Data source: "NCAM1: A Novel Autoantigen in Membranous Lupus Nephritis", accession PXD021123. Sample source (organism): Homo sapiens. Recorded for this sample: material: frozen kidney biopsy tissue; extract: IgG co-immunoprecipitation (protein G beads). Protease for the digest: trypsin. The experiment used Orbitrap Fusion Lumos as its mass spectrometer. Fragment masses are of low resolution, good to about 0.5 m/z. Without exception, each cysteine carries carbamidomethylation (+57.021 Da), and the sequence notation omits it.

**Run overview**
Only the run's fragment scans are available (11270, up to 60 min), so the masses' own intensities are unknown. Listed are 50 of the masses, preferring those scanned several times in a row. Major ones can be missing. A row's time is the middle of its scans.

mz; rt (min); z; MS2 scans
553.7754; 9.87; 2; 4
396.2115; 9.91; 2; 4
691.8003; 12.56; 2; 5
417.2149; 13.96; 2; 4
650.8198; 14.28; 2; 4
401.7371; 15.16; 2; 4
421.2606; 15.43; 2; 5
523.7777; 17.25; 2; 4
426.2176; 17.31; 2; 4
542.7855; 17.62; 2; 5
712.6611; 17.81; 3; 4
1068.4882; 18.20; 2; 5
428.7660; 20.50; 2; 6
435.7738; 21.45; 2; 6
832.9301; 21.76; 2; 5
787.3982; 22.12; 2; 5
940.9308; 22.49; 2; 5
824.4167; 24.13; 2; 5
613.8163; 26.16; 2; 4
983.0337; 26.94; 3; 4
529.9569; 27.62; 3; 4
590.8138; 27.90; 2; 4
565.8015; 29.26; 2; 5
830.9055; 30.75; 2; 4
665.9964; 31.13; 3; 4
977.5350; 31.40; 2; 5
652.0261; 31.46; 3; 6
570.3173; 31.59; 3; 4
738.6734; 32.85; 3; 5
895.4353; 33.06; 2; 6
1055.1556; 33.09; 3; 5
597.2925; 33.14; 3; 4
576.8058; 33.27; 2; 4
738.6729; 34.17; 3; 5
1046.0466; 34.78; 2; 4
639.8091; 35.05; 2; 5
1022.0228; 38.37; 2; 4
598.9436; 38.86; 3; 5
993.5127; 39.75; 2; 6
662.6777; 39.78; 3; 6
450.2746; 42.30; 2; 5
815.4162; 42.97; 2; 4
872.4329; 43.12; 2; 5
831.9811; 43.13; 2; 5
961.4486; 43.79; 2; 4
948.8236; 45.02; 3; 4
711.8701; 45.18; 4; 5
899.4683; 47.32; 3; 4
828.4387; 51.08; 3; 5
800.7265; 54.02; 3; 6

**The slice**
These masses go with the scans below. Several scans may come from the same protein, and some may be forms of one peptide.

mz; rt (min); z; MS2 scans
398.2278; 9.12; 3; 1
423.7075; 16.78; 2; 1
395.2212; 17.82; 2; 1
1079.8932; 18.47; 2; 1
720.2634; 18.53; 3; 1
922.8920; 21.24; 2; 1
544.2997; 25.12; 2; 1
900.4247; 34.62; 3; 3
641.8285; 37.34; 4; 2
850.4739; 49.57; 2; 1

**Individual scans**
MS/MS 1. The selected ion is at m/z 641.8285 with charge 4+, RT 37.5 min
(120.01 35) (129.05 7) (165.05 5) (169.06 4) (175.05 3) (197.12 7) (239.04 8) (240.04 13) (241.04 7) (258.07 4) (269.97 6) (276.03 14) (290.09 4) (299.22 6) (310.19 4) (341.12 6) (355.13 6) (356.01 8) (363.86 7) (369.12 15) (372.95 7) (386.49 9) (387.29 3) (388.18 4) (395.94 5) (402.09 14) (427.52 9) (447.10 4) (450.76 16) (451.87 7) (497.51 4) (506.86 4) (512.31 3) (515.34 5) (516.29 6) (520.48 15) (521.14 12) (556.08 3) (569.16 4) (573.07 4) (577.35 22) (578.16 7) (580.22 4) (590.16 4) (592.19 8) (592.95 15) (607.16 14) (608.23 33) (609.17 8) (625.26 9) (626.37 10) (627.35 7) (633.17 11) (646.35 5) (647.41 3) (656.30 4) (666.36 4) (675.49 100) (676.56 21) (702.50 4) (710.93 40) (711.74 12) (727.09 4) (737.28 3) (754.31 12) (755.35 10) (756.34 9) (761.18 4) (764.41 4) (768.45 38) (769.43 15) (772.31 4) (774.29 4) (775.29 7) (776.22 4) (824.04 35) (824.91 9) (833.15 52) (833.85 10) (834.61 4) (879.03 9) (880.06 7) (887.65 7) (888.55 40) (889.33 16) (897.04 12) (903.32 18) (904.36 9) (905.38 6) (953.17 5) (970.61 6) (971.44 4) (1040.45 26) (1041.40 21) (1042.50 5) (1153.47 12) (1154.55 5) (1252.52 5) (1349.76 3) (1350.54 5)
Candidate peptides:
* QKPDGVFQEDAPVIHQEMIGGLR: confident, 99%
From: Complement C3 (C3, P01024)
Fragment matches:
120.01 imm. F
175.05 y1
239.04 b2-H2O
240.04 b2-NH3
386.49 b7^2
402.09 y4
450.76 b8^2 or y12^3
577.35 y10^2
607.16 b6-H2O
608.23 b11^2
625.26 b6
646.35 y6
675.49 y12^2
710.93 y13^2
768.45 y14^2
772.31 b7
775.29 y7
776.22 y7 iso1
824.04 y15-H2O^2
833.15 y15^2
897.04 y16^2
903.32 y8
904.36 y8 iso1
970.61 y17^2
1040.45 y9
1041.40 y9 iso1
1153.47 y10
1252.52 y11
1349.76 y12

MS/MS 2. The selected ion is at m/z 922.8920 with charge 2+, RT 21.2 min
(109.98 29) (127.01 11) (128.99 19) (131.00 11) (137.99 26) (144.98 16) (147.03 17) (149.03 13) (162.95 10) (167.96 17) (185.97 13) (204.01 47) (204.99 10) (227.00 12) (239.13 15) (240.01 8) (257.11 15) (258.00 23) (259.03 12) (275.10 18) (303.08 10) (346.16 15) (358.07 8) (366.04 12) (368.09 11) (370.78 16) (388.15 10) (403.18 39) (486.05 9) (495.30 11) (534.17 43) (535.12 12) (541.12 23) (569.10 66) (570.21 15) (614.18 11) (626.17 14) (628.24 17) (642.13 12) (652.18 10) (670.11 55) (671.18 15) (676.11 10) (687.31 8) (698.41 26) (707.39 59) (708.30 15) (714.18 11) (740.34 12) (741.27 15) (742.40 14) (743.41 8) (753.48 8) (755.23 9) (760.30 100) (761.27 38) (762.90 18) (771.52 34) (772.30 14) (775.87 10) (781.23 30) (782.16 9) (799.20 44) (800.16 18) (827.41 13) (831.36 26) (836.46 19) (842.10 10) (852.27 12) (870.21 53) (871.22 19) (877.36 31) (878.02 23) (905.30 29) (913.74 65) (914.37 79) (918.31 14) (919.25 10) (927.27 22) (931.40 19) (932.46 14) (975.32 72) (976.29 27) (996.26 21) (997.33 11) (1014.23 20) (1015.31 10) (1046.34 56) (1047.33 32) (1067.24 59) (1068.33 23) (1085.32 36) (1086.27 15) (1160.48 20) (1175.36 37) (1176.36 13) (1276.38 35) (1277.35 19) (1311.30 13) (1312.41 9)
Candidate peptides:
* [+42.0106]-MEEHTEAGSAPEMGAQK: confident, 99%
From: Sodium/glucose cotransporter 2 (SLC5A2, P31639)
Fragment matches:
109.98 imm. H
128.99 y1-H2O
147.03 y1
258.00 y2-NH3
275.10 y2
303.08 b2
346.16 y3
403.18 y4
534.17 y5
535.12 y5 iso1
541.12 a4
569.10 b4
570.21 b4 iso1
642.13 a5
652.18 b5-H2O
670.11 b5
671.18 b5 iso1
707.39 y14^2
760.30 y7
761.27 y7 iso1
781.23 b6-H2O
782.16 b6-H2O iso1
799.20 b6
800.16 b6 iso1
831.36 y8
836.46 y16^2
852.27 b7-H2O
870.21 b7
871.22 b7 iso1
913.74 precursor-H2O^2
918.31 y9
919.25 y9 iso1
927.27 b8
975.32 y10
976.29 y10 iso1
996.26 b9-H2O
997.33 b9-H2O iso1
1014.23 b9
1015.31 b9 iso1
1046.34 y11
1047.33 y11 iso1
1085.32 b10
1086.27 b10 iso1
1175.36 y12
1176.36 y12 iso1
1276.38 y13
1277.35 y13 iso1

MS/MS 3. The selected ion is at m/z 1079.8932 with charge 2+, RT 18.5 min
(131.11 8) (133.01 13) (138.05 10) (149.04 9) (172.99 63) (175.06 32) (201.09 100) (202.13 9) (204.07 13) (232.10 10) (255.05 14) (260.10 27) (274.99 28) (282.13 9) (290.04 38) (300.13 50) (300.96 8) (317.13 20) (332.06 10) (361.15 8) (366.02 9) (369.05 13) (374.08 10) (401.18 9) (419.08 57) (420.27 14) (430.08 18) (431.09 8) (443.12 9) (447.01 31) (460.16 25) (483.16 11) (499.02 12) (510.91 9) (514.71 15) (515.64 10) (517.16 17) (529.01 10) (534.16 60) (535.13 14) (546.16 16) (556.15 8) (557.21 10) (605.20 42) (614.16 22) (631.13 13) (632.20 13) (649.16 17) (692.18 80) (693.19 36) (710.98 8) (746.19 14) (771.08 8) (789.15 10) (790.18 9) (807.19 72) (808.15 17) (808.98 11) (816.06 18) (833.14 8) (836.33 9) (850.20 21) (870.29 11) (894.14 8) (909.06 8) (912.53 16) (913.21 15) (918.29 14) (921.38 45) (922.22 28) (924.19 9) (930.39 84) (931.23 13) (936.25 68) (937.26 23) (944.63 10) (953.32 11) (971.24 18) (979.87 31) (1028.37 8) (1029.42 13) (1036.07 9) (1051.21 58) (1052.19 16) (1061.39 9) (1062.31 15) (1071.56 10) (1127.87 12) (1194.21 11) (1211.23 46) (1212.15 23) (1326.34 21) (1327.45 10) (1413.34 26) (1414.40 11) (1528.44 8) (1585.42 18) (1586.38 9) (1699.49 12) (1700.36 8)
Candidate peptides:
* SLVCNGDSDCDEDSADEDR: confident, 99%
From: Complement component C7 (C7, P10643)
Fragment matches:
172.99 a2
175.06 y1
201.09 b2
282.13 b3-H2O
290.04 y2
300.13 b3
419.08 y3
420.27 y3 iso1
460.16 b4
517.16 y4-NH3 or y9-H2O^2
534.16 y4
535.13 y4 iso1
546.16 a5
556.15 b5-H2O
557.21 b5-NH3
605.20 y5
614.16 b6-NH3
631.13 b6
692.18 y6
693.19 y6 iso1
746.19 b7
807.19 y7
808.15 y7 iso1
833.14 b8
850.20 y15^2
918.29 y8-H2O
921.38 y16-H2O^2
930.39 y16^2
936.25 y8
937.26 y8 iso1
979.87 y17^2
1051.21 y9
1052.19 y9 iso1
1211.23 y10
1212.15 y10 iso1
1326.34 y11
1327.45 y11 iso1
1413.34 y12
1414.40 y12 iso1
1528.44 y13
1585.42 y14
1586.38 y14 iso1
1699.49 y15
1700.36 y15 iso1

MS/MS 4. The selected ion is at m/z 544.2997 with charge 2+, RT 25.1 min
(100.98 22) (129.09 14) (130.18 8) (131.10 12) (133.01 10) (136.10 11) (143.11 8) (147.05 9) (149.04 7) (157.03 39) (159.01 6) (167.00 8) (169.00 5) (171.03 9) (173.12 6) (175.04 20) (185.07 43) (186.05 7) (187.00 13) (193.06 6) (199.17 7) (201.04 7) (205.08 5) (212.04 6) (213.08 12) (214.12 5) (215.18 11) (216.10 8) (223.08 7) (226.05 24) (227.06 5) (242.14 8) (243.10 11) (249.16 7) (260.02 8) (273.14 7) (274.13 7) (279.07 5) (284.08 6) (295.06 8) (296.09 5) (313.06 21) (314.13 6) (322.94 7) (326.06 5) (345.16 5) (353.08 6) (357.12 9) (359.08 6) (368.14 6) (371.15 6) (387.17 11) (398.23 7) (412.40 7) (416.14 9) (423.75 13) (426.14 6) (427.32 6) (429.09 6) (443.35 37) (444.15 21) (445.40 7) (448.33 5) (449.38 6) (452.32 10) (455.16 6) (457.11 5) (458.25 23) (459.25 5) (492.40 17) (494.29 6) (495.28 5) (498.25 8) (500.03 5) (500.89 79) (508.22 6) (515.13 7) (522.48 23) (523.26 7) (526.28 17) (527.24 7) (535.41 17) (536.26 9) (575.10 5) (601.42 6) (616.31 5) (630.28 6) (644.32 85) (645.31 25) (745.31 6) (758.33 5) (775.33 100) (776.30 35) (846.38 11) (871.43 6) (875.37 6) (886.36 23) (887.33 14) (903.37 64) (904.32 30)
Candidate peptides:
* SPGAMERVLK: confident, 98%
From: Focal adhesion kinase 1 (PTK2, Q05397)
Fragment matches:
129.09 y1-H2O
147.05 y1
157.03 a2
167.00 b2-H2O
185.07 b2
243.10 y2-NH3
260.02 y2
295.06 b4-H2O
313.06 b4
416.14 a5
423.75 y7^2
426.14 b5-H2O
443.35 y8-H2O^2
452.32 y8^2
498.25 y4-NH3
500.89 y9^2
535.41 precursor-H2O^2
644.32 y5
645.31 y5 iso1
758.33 y6-NH3
775.33 y6
776.30 y6 iso1
846.38 y7
886.36 y8-NH3
887.33 y8-NH3 iso1
903.37 y8
904.32 y8 iso1

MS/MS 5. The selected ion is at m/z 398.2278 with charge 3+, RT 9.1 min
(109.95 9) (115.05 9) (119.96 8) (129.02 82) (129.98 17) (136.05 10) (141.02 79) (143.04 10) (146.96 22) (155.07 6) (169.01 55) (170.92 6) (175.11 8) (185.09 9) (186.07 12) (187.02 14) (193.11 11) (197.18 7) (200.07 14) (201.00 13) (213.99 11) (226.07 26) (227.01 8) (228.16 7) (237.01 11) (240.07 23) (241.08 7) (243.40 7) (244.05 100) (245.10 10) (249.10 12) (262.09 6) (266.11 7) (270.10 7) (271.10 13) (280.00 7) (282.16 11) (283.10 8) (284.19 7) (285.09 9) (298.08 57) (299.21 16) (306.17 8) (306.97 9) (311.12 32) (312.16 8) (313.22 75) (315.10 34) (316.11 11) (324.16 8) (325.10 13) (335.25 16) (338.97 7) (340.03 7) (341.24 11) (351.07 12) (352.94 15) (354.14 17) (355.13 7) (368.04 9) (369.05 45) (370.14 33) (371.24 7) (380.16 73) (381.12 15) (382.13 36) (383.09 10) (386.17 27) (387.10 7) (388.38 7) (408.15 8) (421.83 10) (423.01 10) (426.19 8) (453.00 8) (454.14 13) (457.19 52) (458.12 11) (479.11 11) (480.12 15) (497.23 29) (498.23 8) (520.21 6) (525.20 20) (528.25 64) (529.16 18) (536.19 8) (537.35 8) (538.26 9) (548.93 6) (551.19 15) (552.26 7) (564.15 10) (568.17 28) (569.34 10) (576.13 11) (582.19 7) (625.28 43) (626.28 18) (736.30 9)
Candidate peptides:
* AKPAEAPAAAAPK: confident, 99%
From: Dihydrolipoyllysine-residue succinyltransferase component of 2-oxoglutarate dehydrogenase complex, mitochondrial (DLST, P36957)
Fragment matches:
129.02 y1-H2O
146.96 y1
200.07 b2
226.07 y2-H2O
244.05 y2
249.10 b5^2
313.22 y7^2
315.10 y3
386.17 y4
387.10 y4 iso1
457.19 y5
458.12 y5 iso1
480.12 b5-NH3
497.23 b5 or y11^2
528.25 y6
529.16 y6 iso1
568.17 b6
569.34 b6 iso1
625.28 y7
626.28 y7 iso1
736.30 b8

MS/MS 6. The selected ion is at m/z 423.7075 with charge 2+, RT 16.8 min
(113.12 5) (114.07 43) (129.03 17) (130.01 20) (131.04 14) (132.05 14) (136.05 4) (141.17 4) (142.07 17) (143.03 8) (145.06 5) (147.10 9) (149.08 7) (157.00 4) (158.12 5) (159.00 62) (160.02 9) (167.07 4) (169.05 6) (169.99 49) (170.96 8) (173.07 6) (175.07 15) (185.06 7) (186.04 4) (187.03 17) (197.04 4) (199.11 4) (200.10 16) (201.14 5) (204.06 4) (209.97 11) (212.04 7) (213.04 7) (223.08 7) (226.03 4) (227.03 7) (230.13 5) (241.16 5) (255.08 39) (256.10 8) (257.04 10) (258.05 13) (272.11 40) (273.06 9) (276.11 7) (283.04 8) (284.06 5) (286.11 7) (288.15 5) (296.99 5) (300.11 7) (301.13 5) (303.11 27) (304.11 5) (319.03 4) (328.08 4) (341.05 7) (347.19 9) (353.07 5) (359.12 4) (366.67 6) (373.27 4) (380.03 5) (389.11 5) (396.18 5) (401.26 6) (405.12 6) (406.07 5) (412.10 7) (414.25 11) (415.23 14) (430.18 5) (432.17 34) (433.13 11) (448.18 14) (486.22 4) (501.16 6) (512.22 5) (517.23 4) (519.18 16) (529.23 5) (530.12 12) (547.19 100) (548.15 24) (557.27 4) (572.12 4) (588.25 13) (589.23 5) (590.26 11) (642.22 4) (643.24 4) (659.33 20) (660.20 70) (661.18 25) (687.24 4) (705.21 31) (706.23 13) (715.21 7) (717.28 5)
Candidate peptides:
* EGNNKER: fairly confident, 90%
From: Prospero homeobox protein 1 (PROX1, Q92786)
Fragment matches:
159.00 a2
169.05 b2-H2O
175.07 y1
187.03 b2
272.11 b5^2
283.04 b3-H2O
286.11 y2-H2O
414.25 y3-H2O
432.17 y3
433.13 y3 iso1
529.23 y4-NH3
643.24 y5-NH3
660.20 y5
661.18 y5 iso1
717.28 y6

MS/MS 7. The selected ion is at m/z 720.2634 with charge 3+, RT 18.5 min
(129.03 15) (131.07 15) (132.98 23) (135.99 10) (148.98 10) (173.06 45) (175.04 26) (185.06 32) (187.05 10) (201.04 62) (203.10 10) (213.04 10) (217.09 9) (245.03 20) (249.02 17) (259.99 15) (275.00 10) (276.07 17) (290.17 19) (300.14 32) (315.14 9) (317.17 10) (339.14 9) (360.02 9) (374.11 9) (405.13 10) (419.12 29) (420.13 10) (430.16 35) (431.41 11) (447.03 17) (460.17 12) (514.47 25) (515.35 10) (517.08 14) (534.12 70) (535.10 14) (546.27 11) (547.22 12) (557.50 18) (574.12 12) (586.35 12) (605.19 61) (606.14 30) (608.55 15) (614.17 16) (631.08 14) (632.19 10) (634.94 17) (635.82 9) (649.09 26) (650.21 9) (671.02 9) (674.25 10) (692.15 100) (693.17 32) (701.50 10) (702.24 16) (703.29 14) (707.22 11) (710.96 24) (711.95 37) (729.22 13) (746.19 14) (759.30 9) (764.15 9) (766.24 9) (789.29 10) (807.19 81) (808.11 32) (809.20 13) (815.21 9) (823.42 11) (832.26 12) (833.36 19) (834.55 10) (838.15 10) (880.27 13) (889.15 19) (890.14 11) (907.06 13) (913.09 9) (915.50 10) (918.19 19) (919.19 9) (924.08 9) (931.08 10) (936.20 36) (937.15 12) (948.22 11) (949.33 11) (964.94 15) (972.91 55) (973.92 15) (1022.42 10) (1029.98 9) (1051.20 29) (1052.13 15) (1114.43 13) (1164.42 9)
Same neutral mass as scan 3, in a different charge state and at about the same time. The peaks in common include that scan's y1, y2, y3, y4, y5, y6, y7 and y8.
Candidate peptides:
* SLVCNGDSDCDEDSADEDR: confident, 99%
From: Complement component C7 (C7, P10643)
Fragment matches:
173.06 a2
175.04 y1
201.04 b2
290.17 y2
300.14 b3
419.12 y3
420.13 y3 iso1
460.17 b4
517.08 y4-NH3 or y9-H2O^2
534.12 y4
535.10 y4 iso1
574.12 b5
605.19 y5
614.17 b6-NH3
692.15 y6
693.17 y6 iso1
707.22 y12^2
729.22 b7-NH3
746.19 b7
807.19 y7
808.11 y7 iso1
815.21 b8-H2O
833.36 b8
834.55 b8 iso1
936.20 y8
937.15 y8 iso1
948.22 b9

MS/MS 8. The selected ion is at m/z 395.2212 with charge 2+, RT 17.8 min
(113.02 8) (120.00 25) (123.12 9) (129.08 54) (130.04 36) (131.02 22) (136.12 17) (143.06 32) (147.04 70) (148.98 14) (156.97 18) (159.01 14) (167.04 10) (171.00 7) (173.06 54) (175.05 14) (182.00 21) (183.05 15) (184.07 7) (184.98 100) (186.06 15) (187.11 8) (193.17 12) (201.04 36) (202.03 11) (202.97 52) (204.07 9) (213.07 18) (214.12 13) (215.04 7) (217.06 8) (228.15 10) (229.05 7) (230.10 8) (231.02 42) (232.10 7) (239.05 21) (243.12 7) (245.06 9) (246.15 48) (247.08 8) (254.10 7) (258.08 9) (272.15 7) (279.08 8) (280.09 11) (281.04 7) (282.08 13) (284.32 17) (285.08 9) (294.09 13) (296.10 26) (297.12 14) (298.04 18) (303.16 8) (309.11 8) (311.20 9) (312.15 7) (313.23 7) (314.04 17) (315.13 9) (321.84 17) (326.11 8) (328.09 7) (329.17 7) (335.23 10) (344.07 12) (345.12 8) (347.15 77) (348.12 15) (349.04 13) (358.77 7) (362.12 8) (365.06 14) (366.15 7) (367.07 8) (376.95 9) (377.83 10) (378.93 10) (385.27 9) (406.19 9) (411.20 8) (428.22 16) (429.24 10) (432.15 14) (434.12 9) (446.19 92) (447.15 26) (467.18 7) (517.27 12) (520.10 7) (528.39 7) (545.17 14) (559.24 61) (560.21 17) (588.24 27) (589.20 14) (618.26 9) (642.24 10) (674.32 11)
Candidate peptides:
* DDLVTVK: fairly confident, 95%
From: Dihydrolipoyllysine-residue succinyltransferase component of 2-oxoglutarate dehydrogenase complex, mitochondrial (DLST, P36957)
Fragment matches:
129.08 y1-H2O
147.04 y1
202.97 a2
213.07 b2-H2O
228.15 y2-H2O
231.02 b2
246.15 y2
326.11 b3-H2O
329.17 y3-H2O
344.07 b3
347.15 y3
428.22 y4-H2O
446.19 y4
447.15 y4 iso1
559.24 y5
560.21 y5 iso1
674.32 y6

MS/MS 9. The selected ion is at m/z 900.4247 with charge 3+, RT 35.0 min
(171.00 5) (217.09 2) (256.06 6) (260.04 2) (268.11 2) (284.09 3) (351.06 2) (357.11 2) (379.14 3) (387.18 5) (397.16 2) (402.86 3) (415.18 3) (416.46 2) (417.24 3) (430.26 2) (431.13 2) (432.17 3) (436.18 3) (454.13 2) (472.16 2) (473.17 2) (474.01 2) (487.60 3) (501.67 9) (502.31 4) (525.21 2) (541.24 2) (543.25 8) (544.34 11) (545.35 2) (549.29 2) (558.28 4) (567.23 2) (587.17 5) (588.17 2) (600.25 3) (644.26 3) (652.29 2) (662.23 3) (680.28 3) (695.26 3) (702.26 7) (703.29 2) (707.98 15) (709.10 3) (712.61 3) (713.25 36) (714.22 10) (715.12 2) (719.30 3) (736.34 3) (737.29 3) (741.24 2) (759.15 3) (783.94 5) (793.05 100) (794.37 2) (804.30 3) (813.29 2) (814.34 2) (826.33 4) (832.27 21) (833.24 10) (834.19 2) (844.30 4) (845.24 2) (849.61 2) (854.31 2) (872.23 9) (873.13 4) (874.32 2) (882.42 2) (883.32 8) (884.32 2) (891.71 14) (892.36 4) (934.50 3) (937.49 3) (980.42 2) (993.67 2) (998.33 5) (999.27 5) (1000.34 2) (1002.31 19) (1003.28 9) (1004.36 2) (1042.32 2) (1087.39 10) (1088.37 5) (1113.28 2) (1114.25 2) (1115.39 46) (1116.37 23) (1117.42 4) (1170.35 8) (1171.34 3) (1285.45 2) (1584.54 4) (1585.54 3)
Candidate peptides: none found

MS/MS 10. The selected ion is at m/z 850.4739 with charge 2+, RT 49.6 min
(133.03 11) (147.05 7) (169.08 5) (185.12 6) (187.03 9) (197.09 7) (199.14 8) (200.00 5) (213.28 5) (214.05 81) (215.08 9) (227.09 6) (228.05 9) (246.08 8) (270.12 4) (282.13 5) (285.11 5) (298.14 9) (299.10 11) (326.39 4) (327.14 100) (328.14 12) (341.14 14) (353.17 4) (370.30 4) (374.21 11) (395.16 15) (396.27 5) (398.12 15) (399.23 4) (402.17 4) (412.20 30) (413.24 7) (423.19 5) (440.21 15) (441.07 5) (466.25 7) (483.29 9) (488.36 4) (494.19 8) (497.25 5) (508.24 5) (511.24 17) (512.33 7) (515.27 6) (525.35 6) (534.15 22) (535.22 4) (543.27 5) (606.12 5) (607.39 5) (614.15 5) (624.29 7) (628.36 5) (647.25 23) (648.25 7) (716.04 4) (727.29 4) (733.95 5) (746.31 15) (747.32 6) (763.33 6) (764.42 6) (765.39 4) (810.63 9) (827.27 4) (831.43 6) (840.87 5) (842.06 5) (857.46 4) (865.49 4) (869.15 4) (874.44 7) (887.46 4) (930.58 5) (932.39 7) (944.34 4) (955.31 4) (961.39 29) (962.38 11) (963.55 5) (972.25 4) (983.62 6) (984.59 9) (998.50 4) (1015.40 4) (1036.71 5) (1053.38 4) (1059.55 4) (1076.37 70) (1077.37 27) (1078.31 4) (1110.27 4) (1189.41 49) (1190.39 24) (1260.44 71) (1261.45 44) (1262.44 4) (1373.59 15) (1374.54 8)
Candidate peptides:
* VNLIAIDSQVLCGAVK: confident, 99%
From: Complement C3 (C3, P01024)
Fragment matches:
147.05 y1
197.09 b2-NH3
214.05 b2
228.05 y2-H2O
246.08 y2
299.10 a3 or y3-H2O
327.14 b3
374.21 y4
412.20 a4
423.19 b4-NH3
440.21 b4
441.07 b4 iso1
483.29 a5
494.19 b5-NH3
511.24 b5
512.33 b5 iso1
534.15 y5
535.22 y5 iso1
607.39 b6-NH3
624.29 b6
647.25 y6
648.25 y6 iso1
746.31 y7
747.32 y7 iso1
874.44 y8
944.34 y9-NH3
961.39 y9
962.38 y9 iso1
1076.37 y10
1077.37 y10 iso1
1189.41 y11
1190.39 y11 iso1
1260.44 y12
1261.45 y12 iso1
1373.59 y13
1374.54 y13 iso1

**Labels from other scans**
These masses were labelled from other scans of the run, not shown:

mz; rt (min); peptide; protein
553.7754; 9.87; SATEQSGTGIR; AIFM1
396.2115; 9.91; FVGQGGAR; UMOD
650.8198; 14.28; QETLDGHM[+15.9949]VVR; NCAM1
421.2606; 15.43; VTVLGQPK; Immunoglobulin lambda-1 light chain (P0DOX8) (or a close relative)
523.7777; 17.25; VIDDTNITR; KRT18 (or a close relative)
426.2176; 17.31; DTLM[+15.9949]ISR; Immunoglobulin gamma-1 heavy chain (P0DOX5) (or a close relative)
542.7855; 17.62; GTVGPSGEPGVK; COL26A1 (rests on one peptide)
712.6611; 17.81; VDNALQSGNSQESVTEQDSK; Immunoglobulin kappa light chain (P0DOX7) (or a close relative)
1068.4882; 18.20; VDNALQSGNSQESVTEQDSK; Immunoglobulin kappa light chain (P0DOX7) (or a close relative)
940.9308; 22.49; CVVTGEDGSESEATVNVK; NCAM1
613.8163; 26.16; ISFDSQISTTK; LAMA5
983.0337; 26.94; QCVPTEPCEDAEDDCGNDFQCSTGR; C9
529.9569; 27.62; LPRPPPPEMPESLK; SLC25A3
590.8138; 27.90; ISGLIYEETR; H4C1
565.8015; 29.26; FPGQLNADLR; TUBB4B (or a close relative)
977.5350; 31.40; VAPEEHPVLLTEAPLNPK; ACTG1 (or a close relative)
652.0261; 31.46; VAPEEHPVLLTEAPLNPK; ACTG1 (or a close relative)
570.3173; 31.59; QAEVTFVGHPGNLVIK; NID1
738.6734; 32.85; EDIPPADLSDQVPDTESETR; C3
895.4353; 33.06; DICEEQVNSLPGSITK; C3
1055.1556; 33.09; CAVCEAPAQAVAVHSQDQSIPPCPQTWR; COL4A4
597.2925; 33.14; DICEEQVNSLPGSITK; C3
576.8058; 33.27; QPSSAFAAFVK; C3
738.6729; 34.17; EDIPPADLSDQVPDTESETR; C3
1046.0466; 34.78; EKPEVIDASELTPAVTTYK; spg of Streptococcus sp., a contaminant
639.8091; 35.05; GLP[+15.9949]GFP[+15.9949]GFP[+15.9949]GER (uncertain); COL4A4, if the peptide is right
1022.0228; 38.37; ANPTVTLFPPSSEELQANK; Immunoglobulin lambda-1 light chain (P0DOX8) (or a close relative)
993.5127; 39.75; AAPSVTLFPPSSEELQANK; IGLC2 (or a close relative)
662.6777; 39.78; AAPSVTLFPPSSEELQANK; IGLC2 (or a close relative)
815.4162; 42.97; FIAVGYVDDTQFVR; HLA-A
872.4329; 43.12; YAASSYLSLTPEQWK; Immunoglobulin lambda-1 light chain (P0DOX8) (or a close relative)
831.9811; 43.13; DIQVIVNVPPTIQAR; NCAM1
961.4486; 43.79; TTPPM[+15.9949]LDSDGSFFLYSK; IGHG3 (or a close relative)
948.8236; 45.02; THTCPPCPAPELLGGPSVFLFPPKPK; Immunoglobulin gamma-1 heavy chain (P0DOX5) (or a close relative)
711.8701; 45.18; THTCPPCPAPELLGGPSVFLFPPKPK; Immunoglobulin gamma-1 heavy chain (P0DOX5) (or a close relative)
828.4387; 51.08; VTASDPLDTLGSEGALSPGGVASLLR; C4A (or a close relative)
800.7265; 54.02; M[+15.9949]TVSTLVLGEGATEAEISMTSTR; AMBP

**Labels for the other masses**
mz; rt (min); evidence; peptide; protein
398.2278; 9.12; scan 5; AKPAEAPAAAAPK; DLST
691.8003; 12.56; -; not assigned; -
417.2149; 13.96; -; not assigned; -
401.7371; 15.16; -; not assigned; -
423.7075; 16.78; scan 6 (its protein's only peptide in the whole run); EGNNKER; PROX1 (rests on one peptide)
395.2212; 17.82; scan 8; DDLVTVK; DLST
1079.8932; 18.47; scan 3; SLVCNGDSDCDEDSADEDR; C7
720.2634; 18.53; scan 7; SLVCNGDSDCDEDSADEDR; C7
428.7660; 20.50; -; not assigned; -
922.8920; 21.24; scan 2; [+42.0106]-MEEHTEAGSAPEMGAQK; SLC5A2
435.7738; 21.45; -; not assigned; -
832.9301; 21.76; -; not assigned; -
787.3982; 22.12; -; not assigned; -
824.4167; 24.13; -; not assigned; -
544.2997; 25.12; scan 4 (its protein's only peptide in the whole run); SPGAMERVLK; PTK2 (rests on one peptide)
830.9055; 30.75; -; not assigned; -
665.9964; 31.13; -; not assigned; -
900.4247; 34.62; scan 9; not assigned; -
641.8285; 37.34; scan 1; QKPDGVFQEDAPVIHQEMIGGLR; C3
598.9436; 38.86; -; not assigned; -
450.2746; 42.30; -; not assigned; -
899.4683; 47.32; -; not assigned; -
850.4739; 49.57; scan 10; VNLIAIDSQVLCGAVK; C3

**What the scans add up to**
- Scans 1 and 10: 2 peptides of Complement C3 (C3, P01024). These scans cover residues 1090-1105 and 1112-1134 of its 1663 residues.
- Scans 5 and 8: 2 peptides of Dihydrolipoyllysine-residue succinyltransferase component of 2-oxoglutarate dehydrogenase complex, mitochondrial (DLST, P36957). These scans cover residues 68-74 and 153-165 of its 453 residues.